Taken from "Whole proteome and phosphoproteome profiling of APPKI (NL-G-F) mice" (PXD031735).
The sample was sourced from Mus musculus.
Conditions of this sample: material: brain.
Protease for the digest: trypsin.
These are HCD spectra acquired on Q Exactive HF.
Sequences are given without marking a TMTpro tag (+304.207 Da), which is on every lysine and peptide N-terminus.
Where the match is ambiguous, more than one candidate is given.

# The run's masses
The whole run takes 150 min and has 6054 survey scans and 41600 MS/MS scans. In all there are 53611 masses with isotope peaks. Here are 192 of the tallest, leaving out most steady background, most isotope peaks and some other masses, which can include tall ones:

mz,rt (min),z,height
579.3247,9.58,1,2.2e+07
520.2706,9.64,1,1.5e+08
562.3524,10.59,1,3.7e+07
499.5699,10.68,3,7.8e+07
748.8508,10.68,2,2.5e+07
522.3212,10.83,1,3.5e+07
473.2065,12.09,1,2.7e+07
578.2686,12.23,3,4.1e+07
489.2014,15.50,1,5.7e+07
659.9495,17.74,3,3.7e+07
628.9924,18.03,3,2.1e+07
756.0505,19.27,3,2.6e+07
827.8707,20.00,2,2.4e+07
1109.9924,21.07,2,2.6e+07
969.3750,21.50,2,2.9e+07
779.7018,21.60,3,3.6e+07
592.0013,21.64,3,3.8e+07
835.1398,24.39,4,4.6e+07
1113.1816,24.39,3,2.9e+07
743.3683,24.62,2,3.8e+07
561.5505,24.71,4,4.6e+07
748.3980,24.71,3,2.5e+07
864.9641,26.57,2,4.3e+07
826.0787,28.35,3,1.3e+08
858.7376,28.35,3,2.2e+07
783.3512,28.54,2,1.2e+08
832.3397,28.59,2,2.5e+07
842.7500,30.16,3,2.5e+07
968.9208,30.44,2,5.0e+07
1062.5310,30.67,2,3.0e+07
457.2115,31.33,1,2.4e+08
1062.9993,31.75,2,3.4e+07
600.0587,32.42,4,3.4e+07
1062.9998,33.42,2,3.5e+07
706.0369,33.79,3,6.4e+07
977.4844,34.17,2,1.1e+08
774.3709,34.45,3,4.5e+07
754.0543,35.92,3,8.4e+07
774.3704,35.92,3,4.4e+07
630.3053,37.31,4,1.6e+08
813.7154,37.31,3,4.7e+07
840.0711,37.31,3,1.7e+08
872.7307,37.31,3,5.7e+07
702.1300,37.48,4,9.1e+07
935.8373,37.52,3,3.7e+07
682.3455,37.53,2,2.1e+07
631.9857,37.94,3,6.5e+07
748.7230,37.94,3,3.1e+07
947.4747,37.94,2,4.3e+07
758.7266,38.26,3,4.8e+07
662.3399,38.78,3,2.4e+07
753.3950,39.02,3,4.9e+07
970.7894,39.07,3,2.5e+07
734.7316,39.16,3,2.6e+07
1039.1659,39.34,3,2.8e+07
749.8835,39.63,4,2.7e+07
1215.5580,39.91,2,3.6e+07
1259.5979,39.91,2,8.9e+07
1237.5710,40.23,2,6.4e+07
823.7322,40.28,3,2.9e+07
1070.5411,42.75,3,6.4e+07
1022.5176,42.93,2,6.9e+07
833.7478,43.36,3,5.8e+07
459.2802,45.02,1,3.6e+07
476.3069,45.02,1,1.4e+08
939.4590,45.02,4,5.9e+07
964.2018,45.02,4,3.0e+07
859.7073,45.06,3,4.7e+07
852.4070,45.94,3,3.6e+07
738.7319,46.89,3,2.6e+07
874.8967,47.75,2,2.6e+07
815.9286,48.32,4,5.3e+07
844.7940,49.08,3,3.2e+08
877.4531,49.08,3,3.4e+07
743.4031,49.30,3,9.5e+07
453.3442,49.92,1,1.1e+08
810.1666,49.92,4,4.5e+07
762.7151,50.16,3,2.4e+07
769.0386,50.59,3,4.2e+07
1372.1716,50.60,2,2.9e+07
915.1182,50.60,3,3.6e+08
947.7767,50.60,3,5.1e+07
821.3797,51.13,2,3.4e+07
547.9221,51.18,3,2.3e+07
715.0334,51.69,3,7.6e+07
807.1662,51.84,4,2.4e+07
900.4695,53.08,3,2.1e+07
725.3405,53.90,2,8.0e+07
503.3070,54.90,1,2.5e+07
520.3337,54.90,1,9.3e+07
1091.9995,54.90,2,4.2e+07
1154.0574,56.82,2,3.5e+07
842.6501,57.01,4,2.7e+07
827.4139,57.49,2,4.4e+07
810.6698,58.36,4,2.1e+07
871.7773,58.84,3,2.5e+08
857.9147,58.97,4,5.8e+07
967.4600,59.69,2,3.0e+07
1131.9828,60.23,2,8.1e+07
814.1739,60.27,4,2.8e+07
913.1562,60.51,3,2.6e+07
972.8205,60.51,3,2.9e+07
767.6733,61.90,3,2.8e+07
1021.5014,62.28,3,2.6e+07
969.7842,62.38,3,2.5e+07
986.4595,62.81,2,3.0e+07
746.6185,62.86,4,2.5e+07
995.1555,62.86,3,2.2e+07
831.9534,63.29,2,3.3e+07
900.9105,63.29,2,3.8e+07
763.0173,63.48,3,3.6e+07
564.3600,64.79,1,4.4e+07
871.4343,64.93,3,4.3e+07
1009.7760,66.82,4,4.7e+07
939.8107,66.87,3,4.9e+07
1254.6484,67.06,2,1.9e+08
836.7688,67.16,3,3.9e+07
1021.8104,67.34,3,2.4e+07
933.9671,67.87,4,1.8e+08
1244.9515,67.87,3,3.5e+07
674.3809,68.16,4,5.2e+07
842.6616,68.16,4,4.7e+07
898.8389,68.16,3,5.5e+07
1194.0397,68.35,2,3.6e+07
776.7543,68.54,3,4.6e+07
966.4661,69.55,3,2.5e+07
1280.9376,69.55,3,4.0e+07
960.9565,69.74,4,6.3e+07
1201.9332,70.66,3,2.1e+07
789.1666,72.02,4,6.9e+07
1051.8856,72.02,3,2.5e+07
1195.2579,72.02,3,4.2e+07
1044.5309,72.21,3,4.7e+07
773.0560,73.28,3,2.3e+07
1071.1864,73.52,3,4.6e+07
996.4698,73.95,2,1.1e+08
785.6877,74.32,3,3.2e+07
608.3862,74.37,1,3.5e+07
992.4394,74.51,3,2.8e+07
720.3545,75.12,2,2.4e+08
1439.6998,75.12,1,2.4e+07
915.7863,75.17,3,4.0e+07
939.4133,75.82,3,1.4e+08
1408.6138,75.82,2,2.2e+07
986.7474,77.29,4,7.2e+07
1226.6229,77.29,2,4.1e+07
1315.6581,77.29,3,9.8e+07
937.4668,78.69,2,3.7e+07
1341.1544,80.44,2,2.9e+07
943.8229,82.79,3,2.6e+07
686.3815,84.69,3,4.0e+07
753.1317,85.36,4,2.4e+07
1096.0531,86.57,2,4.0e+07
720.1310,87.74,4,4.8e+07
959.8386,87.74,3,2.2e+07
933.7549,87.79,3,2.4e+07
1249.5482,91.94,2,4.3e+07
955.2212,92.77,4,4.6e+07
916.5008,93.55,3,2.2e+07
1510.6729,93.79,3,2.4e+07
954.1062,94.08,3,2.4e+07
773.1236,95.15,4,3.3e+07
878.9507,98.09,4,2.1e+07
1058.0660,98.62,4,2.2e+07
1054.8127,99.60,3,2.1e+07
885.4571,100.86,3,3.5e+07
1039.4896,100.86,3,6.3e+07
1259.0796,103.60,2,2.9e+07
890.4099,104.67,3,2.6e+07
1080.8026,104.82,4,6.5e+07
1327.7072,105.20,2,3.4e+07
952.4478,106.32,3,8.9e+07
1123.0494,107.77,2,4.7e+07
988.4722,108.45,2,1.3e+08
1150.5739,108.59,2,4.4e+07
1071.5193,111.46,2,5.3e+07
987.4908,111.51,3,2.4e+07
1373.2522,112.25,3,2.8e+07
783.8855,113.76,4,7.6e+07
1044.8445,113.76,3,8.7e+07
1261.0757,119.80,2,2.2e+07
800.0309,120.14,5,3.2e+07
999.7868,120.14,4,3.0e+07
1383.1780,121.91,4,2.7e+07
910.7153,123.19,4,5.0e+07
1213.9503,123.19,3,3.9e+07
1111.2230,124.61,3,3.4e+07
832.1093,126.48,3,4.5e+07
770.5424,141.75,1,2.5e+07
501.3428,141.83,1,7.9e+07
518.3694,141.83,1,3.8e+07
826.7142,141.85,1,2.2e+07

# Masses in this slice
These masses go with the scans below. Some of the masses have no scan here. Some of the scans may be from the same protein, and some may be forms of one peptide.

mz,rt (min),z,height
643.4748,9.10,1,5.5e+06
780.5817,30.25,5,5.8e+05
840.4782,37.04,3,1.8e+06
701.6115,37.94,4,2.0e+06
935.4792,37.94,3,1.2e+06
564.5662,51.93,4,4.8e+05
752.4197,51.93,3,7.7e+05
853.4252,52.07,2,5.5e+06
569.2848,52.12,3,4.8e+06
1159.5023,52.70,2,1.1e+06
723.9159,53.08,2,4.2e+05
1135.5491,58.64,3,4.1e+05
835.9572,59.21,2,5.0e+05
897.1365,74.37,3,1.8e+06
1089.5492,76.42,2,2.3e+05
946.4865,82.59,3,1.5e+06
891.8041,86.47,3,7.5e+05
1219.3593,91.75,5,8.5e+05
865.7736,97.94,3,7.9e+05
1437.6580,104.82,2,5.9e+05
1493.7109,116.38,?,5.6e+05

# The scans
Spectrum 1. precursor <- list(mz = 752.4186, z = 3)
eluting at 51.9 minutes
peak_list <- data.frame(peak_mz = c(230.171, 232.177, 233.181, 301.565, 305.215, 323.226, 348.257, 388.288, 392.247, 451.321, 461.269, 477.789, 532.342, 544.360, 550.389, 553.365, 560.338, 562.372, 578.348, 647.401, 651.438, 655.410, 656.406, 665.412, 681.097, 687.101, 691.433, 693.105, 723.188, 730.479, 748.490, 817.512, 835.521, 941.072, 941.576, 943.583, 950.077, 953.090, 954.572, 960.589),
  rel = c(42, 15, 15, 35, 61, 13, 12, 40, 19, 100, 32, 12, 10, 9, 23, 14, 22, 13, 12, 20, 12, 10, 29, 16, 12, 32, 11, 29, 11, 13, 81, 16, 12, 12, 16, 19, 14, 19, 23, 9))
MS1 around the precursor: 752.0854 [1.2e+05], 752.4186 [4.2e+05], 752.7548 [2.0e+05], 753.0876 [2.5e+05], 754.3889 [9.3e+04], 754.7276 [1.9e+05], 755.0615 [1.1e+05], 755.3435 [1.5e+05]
Assignment: SS(ph)VIKHS(ph)PTVK (95%); else S(ph)SVIKHS(ph)PTVK (5%)
Protein: MAP kinase-activating death domain protein (Madd, Q80U28)
Matched peaks (top candidate): cleaved tag 305.215, b1 392.247, y1 451.321, b2-H3PO4 461.269, y6-H3PO4++ 477.789, y2 550.389, b5-H3PO4++ 553.365, b3-H3PO4 560.338, y3 651.438, y4-H2O 730.479, y4 748.490, y5-H3PO4 817.512, y6-H3PO4 954.572

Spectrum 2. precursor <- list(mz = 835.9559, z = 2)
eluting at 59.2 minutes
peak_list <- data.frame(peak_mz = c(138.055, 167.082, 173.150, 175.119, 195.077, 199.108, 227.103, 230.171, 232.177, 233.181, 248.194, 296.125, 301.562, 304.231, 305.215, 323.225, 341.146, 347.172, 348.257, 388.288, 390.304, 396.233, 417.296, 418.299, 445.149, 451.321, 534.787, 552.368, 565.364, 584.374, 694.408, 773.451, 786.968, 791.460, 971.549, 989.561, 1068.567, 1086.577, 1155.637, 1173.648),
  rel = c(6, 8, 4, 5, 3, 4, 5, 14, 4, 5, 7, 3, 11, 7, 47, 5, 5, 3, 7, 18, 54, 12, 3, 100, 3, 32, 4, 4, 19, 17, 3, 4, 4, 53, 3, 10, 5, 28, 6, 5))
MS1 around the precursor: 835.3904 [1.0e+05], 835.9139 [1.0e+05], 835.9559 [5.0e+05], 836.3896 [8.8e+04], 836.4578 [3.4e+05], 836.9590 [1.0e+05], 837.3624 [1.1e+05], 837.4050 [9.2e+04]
Assignment: LPS(ph)PTPENK (99%)
Protein: Disabled homolog 2-interacting protein (Dab2ip, Q3UHC7)
Matched peaks: internal PT 199.108, internal PE 227.103, cleaved tag 305.215, internal PEN 341.146, a1 390.304, y4++ 396.233, b1 418.299, y1 451.321, y2 565.364, b3-H3PO4 584.374, y3 694.408, y4-H2O 773.451, precursor-H3PO4++ 786.968, y4 791.460, y6-H2O 971.549, y6 989.561, y8-H3PO4 1155.637

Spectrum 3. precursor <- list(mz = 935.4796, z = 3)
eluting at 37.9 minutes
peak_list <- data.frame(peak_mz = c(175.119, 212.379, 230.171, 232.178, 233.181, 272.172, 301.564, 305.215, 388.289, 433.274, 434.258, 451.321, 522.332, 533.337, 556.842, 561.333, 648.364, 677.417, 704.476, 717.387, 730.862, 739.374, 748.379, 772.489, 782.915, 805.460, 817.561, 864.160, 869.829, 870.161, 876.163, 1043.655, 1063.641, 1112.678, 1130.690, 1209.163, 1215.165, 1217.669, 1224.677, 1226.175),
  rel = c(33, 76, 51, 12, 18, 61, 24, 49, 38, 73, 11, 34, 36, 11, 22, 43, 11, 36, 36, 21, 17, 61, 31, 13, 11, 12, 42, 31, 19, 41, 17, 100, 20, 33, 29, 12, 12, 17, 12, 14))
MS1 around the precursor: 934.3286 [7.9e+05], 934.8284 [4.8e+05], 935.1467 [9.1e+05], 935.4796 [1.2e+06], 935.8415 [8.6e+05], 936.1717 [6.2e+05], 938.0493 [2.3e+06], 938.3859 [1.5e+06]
Assignment: QQSS(ph)SSKGDS(ph)PELKPR with an M+1 precursor (45%); else QQSSSS(ph)KGDS(ph)PELKPR with an M+1 precursor (25%); else QQSSS(ph)SKGDS(ph)PELKPR with an M+1 precursor (20%)
Protein: Disabled homolog 2-interacting protein (Dab2ip, Q3UHC7)
Matched peaks (top candidate): y1 175.119, y2 272.172, cleaved tag 305.215, b1 433.274, y6++ 522.332, a2 533.337, y7-H3PO4++ 556.842, b2 561.333, b3 648.364, y3 704.476, b4-H3PO4 717.387, internal PELK 772.489, y4 817.561, y6 1043.655, y7-H3PO4 1112.678

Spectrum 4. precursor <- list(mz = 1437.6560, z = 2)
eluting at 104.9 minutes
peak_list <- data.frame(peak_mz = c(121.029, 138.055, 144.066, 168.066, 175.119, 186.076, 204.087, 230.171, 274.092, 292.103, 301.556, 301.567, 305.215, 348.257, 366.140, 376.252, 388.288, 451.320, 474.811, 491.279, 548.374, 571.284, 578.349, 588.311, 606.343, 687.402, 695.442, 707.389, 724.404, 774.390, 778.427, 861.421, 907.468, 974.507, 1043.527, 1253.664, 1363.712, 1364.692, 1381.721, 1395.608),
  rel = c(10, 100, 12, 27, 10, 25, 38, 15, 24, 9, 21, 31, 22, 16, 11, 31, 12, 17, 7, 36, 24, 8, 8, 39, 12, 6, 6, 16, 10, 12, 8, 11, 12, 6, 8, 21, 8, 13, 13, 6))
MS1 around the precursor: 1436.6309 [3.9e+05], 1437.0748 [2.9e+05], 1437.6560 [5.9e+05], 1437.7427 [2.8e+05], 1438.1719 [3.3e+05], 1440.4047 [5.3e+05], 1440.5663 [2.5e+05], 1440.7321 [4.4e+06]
Assignment: ATETAEEEDDQPLS(ph)LSWPTNTR (99%)
Protein: Sodium/potassium/calcium exchanger 2 (Slc24a2, Q8BUN9)
Matched peaks: y1 175.119, cleaved tag 305.215, a1 348.257, b1 376.252, y5-NH3 571.284, a3 578.349, y5 588.311, b3 606.343, b4 707.389, y6 774.390, b5 778.427, y7 861.421, b6 907.468, y8 974.507, y9-H3PO4 1043.527, y11-H3PO4 1253.664, y12-H3PO4 1381.721, b10 1395.608

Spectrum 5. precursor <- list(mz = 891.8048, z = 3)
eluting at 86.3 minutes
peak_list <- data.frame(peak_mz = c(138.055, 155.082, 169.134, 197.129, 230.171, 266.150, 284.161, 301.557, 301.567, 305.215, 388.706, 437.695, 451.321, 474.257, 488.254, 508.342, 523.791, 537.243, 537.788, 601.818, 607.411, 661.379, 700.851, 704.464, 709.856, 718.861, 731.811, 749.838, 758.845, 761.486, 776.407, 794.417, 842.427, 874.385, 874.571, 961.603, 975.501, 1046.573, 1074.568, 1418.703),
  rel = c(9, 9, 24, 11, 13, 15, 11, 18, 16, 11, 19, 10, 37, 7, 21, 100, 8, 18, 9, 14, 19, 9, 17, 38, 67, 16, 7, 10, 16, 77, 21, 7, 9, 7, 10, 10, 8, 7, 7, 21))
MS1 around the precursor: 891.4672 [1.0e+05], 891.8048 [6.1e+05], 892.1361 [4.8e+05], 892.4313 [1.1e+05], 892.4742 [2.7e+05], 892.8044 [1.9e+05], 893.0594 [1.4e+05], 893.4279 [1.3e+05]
Assignment: RMS(ph)DAQVQTDPVSIGPVGK (99%)
Protein: Breast carcinoma-amplified sequence 1 homolog (Bcas1, Q80YN3)
Matched peaks: internal GP 155.082, internal PV-CO 169.134, internal PV 197.129, internal PVS-H2O 266.150, internal PVS 284.161, cleaved tag 305.215, b4-H3PO4++ 388.706, b4++ 437.695, y1 451.321, b6-H3PO4++ 488.254, y2 508.342, b6++ 537.243, b7-H3PO4++ 537.788, b8-H3PO4++ 601.818, y3 607.411, b3-H3PO4 661.379, y4 704.464, b10-H3PO4++ 709.856, b10-H2O++ 749.838, b10++ 758.845, y5 761.486, b4-H3PO4 776.407, b4 874.385, y6 874.571, y7 961.603, b6-H3PO4 975.501, b7-H3PO4 1074.568, b10-H3PO4 1418.703

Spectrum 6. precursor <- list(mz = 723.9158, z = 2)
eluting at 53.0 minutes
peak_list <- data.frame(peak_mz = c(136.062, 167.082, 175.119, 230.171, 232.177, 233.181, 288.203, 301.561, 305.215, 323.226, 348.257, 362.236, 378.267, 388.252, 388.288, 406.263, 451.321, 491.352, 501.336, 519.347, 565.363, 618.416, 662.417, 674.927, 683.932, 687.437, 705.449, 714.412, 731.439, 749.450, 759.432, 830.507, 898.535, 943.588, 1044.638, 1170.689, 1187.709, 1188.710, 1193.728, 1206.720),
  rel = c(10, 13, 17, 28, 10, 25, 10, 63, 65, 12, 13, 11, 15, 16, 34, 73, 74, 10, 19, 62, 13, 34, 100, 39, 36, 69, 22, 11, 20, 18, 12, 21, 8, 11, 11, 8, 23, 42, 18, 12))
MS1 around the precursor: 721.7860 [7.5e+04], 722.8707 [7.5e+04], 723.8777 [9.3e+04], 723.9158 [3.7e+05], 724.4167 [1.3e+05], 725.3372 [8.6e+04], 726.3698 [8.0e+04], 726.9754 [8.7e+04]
Assignment: TLVS(ph)PNK (99%)
Protein: Breast carcinoma-amplified sequence 1 homolog (Bcas1, Q80YN3)
Matched peaks: cleaved tag 305.215, a1 378.267, b1 406.263, y1 451.321, a2 491.352, b2-H2O 501.336, b2 519.347, y2 565.363, b3 618.416, y3 662.417, precursor-H3PO4++ 674.927, b4-H3PO4 687.437, y4-H3PO4 731.439, y5-H3PO4 830.507, b6-H3PO4 898.535, y6-H3PO4 943.588

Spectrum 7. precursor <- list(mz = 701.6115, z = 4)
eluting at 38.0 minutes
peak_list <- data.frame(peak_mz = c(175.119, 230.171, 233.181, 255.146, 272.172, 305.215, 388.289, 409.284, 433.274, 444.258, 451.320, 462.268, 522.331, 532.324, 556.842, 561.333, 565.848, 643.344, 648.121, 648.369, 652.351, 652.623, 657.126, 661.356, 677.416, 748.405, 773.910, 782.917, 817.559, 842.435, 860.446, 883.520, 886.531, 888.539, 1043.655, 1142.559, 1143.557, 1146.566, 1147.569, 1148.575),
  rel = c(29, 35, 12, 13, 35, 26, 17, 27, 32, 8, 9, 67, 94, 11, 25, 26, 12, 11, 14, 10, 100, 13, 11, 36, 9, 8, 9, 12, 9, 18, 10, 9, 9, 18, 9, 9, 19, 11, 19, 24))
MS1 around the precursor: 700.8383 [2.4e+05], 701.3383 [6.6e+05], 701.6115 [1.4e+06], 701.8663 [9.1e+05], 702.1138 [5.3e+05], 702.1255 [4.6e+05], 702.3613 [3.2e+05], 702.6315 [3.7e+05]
Assignment: QQSS(ph)SSKGDS(ph)PELKPR (35%); else QQSSS(ph)SKGDS(ph)PELKPR (30%); else QQSSSS(ph)KGDS(ph)PELKPR (20%); else none of these (15%)
Protein: Disabled homolog 2-interacting protein (Dab2ip, Q3UHC7)
Matched peaks (top candidate): y1 175.119, y2-NH3 255.146, y2 272.172, cleaved tag 305.215, y4++ 409.284, b1 433.274, y6++ 522.331, y7-H3PO4++ 556.842, b2 561.333, b3 648.369, b9-H3PO4++ 748.405, y4 817.559, y6 1043.655

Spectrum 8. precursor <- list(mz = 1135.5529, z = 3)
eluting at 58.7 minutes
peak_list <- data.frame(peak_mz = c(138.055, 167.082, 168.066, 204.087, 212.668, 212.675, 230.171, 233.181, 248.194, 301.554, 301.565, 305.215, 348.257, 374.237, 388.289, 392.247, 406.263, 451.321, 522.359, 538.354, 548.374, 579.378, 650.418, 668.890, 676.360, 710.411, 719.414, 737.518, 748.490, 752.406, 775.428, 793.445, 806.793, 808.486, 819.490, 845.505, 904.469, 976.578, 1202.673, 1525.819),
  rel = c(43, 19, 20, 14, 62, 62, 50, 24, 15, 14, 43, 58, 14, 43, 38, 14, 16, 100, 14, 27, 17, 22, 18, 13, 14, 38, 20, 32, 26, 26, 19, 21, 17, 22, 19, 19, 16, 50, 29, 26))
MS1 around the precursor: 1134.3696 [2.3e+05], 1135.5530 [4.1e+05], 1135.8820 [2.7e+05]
Assignment: TSNS(ph)VEKT(ph)PS(ph)PPEPEPAGTAQK (55%); else TS(ph)NSVEKT(ph)PS(ph)PPEPEPAGTAQK (35%)
Protein: Breast carcinoma-amplified sequence 1 homolog (Bcas1, Q80YN3)
Matched peaks (top candidate): cleaved tag 305.215, b1 406.263, y1 451.321, y2 579.378, y3 650.418, b7-H3PO4++ 668.890, b4-H3PO4 676.360, b5-H3PO4 775.428, y5 808.486, b6-H3PO4 904.469, y7 976.578, y9 1202.673, y12 1525.819

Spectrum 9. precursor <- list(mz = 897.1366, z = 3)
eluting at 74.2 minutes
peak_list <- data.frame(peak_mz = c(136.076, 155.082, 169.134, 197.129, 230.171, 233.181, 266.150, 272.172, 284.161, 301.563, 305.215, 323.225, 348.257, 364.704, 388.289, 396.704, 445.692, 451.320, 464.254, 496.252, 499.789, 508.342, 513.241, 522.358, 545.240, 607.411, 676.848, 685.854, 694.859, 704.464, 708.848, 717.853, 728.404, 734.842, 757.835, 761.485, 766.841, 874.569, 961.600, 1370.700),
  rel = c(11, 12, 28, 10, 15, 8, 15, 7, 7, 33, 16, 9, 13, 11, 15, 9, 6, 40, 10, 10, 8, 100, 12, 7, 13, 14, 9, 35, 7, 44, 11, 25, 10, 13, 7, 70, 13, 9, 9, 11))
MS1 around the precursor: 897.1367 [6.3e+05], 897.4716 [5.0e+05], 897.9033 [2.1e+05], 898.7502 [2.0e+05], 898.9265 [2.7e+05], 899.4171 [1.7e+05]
Compared with scan 5, the neutral mass is about 16.00 Da heavier. The peaks in common include scan 5's y1, y2, y3, y4, y5, y6 and y7. Moved by the same mass, divided by the ion's charge: that scan's b4++ to 445.692, b6++ to 545.240, b10++ to 766.841.
Assignment: RM(ox)S(ph)DAQVQTDPVSIGPVGK (99%)
Protein: Breast carcinoma-amplified sequence 1 homolog (Bcas1, Q80YN3)
Matched peaks: internal GP 155.082, internal PV-CO 169.134, internal PV 197.129, internal PVS-H2O 266.150, internal PVS 284.161, cleaved tag 305.215, b4-H3PO4++ 396.704, b4++ 445.692, y1 451.320, b6-H3PO4++ 496.252, y2 508.342, b6++ 545.240, y3 607.411, y4 704.464, b10-H3PO4++ 717.853, b10-H2O++ 757.835, y5 761.485, b10++ 766.841, y6 874.569, y7 961.600

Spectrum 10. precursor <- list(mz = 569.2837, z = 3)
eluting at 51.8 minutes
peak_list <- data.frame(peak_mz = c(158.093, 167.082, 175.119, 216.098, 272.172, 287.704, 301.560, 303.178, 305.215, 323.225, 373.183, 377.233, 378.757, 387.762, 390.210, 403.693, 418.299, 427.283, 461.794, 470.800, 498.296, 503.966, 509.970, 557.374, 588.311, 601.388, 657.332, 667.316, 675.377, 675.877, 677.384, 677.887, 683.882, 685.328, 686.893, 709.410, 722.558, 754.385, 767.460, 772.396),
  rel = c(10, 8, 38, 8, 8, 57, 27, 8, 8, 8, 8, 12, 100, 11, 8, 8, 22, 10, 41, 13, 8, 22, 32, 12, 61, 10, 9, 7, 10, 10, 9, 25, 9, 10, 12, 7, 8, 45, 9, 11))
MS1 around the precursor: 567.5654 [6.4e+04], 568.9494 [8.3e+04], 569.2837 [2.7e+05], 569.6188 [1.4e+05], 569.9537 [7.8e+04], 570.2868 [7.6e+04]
Assignment: LRLS(ph)PS(ph)PTSQR (98%)
Protein: Prelamin-A/C (Lmna, P48678)
Matched peaks: y1-NH3 158.093, y1 175.119, internal SQ 216.098, b2++ 287.704, y2 303.178, cleaved tag 305.215, y3-NH3 373.183, b4-H3PO4++ 378.757, y3 390.210, b1 418.299, b5-H3PO4++ 427.283, b2-NH3 557.374, y5 588.311, y6-H3PO4 657.332, y7-H3PO4 754.385

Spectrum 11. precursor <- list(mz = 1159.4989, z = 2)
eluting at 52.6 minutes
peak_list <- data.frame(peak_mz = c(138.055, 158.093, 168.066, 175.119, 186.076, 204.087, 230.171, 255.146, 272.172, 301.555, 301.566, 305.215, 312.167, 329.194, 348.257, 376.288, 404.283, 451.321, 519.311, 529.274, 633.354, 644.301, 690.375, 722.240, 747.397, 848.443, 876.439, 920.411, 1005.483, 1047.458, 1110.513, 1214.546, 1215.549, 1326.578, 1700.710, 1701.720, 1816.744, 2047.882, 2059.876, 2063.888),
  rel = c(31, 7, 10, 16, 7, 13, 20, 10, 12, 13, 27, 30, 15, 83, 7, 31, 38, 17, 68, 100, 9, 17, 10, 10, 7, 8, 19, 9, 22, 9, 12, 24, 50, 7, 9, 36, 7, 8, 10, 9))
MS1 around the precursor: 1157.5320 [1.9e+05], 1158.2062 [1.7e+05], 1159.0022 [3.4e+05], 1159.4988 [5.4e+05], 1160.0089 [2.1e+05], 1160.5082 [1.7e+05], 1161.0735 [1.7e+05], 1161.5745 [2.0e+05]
Assignment: VDGGGGEEPAGS(ph)FEDAEGPR with an M+1 precursor (99%)
Protein: Potassium/sodium hyperpolarization-activated cyclic nucleotide-gated channel 1 (Hcn1, O88704)
Matched peaks: y1-NH3 158.093, y1 175.119, y2-NH3 255.146, y2 272.172, cleaved tag 305.215, y3-NH3 312.167, y3 329.194, a1 376.288, b1 404.283, b2 519.311, y5 529.274, b4 633.354, y6 644.301, b5 690.375, b6 747.397, a7 848.443, b7 876.439, y8 920.411, b8 1005.483, y12-H3PO4 1214.546, y12-H3PO4 13C 1215.549, y18-H3PO4 1700.710, y18-H3PO4 13C 1701.720

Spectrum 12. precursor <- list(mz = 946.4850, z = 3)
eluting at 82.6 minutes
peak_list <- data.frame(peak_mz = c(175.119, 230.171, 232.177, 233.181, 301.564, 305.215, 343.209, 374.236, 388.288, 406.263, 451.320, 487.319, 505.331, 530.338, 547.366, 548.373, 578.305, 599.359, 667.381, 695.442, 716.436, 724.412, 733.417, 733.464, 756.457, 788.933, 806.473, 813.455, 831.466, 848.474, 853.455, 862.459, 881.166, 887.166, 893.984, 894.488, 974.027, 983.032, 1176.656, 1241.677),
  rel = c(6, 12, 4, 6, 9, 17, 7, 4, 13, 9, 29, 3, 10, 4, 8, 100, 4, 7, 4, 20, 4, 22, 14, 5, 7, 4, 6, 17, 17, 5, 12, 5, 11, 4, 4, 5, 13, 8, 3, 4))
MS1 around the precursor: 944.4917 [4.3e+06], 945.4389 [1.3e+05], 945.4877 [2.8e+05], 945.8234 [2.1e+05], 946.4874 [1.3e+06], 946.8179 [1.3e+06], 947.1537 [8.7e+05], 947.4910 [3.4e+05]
Assignment: S(ph)RSVDKS(ph)DEELQFPK (80%); else SRS(ph)VDKS(ph)DEELQFPK (10%)
Protein: Protein spire homolog 1 (Spire1, Q52KF3)
Matched peaks (top candidate): cleaved tag 305.215, internal RSV 343.209, y1 451.320, b2-H3PO4 530.338, y2 548.373, y3 695.442, b4-H3PO4 716.436, y4-NH3 806.473, b5-H3PO4 831.466, y7-H2O 1176.656

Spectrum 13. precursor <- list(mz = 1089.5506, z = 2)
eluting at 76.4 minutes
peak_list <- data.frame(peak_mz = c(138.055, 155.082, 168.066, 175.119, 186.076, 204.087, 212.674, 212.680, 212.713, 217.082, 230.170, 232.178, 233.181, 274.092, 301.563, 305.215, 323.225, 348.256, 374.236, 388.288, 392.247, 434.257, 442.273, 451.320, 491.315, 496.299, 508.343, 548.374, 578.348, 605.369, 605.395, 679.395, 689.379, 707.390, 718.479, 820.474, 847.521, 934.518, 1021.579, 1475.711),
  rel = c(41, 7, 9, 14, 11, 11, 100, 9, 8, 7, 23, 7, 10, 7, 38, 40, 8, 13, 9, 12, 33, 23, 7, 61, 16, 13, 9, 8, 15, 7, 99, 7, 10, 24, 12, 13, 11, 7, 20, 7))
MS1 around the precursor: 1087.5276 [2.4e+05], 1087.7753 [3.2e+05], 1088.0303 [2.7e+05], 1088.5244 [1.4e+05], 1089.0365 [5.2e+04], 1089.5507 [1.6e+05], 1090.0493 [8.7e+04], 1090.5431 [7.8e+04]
Assignment: SVSEINS(ph)DDELPGK (99%)
Protein: TATA element modulatory factor (Tmf1, B9EKI3)
Matched peaks: internal PG 155.082, internal SE 217.082, cleaved tag 305.215, b1 392.247, y1 451.320, b2 491.315, y2 508.343, b3 578.348, y3 605.395, a4 679.395, b4-H2O 689.379, b4 707.390, y4 718.479, b5 820.474, y5 847.521, b6 934.518, b11-H3PO4 1475.711

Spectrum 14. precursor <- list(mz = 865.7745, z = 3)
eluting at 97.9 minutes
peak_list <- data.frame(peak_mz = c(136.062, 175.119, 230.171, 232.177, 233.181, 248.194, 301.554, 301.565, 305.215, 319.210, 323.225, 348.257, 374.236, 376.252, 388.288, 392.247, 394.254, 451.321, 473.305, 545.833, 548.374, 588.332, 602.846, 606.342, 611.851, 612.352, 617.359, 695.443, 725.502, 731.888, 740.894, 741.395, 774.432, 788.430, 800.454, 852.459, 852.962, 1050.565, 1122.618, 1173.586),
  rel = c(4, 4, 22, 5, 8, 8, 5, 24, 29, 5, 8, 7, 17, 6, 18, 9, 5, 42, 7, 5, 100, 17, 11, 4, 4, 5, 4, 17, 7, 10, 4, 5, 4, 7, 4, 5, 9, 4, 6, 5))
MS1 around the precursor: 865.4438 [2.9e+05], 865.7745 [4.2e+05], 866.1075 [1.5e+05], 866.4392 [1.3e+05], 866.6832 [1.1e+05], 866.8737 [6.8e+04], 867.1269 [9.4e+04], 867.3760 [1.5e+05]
Assignment: S(ph)VDKS(ph)DEELQFPK with an M+1 precursor (90%)
Protein: Protein spire homolog 1 (Spire1, Q52KF3)
Matched peaks: cleaved tag 305.215, y1 451.321, b2-H3PO4 473.305, y2 548.374, b3-H3PO4 588.332, y3 695.443

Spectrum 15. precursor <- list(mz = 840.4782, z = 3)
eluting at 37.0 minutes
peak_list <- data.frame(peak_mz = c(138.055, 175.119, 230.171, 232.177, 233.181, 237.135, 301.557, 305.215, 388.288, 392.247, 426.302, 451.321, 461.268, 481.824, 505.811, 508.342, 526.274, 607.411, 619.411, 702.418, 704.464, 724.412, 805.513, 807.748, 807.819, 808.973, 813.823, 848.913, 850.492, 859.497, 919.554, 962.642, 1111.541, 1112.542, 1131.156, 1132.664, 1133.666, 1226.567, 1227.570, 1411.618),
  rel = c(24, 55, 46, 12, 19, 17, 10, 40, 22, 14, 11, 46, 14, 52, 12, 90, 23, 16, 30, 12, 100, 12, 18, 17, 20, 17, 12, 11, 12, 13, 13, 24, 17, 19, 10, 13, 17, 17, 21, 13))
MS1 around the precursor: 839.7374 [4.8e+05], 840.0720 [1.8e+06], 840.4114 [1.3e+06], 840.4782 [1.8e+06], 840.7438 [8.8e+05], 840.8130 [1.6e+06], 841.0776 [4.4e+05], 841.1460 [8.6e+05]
Assignment: KRS(ph)PTENVNTPVGK (99%)
Protein: MAP kinase-activating death domain protein (Madd, Q80U28)
Matched peaks: cleaved tag 305.215, y1 451.321, b3-H3PO4++ 481.824, y2 508.342, y3 607.411, b7-H3PO4++ 702.418, y4 704.464, y5 805.513, precursor-H3PO4+++ 807.819, b9-H3PO4++ 808.973, b10-H3PO4++ 859.497, y6 919.554, b3-H3PO4 962.642, y8 1132.664, y8 13C 1133.666

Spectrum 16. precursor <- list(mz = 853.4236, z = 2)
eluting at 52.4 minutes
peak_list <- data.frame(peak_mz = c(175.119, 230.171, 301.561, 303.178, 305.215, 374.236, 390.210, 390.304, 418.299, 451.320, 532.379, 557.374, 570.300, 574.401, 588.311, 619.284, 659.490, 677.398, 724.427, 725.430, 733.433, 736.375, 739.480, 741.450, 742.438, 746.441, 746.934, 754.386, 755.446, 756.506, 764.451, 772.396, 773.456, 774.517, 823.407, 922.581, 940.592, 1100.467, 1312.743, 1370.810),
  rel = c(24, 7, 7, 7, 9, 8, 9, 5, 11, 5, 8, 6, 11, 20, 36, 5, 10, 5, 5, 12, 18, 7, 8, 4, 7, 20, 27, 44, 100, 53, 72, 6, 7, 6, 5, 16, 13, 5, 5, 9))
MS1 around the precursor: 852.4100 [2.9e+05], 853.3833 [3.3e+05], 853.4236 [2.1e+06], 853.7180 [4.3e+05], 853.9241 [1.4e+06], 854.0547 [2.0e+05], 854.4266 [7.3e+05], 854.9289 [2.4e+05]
The same neutral mass as scan 10, in a different charge state. Recurring here: scan 10's b1, y1, y2, y3 and y5.
Assignment: LRLS(ph)PS(ph)PTSQR (85%); else LRLS(ph)PSPT(ph)SQR (10%)
Protein: Prelamin-A/C (Lmna, P48678)
Matched peaks (top candidate): y1 175.119, y2 303.178, cleaved tag 305.215, y3 390.210, a1 390.304, b1 418.299, b2-NH3 557.374, y5-H2O 570.300, b2 574.401, y5 588.311, a3 659.490, y7-H3PO4 754.386, b4-H3PO4 756.506

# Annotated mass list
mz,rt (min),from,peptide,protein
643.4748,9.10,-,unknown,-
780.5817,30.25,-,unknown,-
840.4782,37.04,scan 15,KRS(ph)PTENVNTPVGK,Madd
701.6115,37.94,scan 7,QQSS(ph)SSKGDS(ph)PELKPR (site uncertain),Dab2ip
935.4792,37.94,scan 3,QQSS(ph)SSKGDS(ph)PELKPR with an M+1 precursor (site uncertain),Dab2ip
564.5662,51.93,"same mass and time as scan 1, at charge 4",SS(ph)VIKHS(ph)PTVK (site uncertain),Madd
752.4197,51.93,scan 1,SS(ph)VIKHS(ph)PTVK (site uncertain),Madd
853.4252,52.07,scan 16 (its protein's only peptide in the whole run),LRLS(ph)PS(ph)PTSQR (site uncertain),Lmna (rests on one peptide)
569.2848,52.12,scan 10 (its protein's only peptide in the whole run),LRLS(ph)PS(ph)PTSQR,Lmna (rests on one peptide)
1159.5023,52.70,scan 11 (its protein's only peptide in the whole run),VDGGGGEEPAGS(ph)FEDAEGPR with an M+1 precursor,Hcn1 (rests on one peptide)
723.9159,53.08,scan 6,TLVS(ph)PNK,Bcas1
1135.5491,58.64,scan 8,TSNS(ph)VEKT(ph)PS(ph)PPEPEPAGTAQK (site uncertain),Bcas1
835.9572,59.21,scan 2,LPS(ph)PTPENK,Dab2ip
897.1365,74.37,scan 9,RM(ox)S(ph)DAQVQTDPVSIGPVGK,Bcas1
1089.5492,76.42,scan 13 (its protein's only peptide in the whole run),SVSEINS(ph)DDELPGK,Tmf1 (rests on one peptide)
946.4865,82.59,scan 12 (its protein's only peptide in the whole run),S(ph)RSVDKS(ph)DEELQFPK (site uncertain),Spire1 (rests on one peptide)
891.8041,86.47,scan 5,RMS(ph)DAQVQTDPVSIGPVGK,Bcas1
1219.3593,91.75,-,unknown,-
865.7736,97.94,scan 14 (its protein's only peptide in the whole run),S(ph)VDKS(ph)DEELQFPK with an M+1 precursor,Spire1 (rests on one peptide)
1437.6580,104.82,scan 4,ATETAEEEDDQPLS(ph)LSWPTNTR,Slc24a2
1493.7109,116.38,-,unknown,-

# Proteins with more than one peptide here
- Scans 1 and 15: 2 peptides of MAP kinase-activating death domain protein (Madd, Q80U28). These scans cover residues 914-924 and 1056-1069 of its 1577 residues.
- Scans 2, 3 and 7: 2 peptides of Disabled homolog 2-interacting protein (Dab2ip, Q3UHC7). These scans cover residues 700-708 and 969-984 of its 1189 residues.
- Scans 5, 6, 8 and 9: 3 peptides of Breast carcinoma-amplified sequence 1 homolog (Bcas1, Q80YN3). These scans cover residues 293-299, 516-537 and 613-631 of its 633 residues.
- Scans 12 and 14: 2 peptides of Protein spire homolog 1 (Spire1, Q52KF3). These scans cover residues 518-532 of its 598 residues.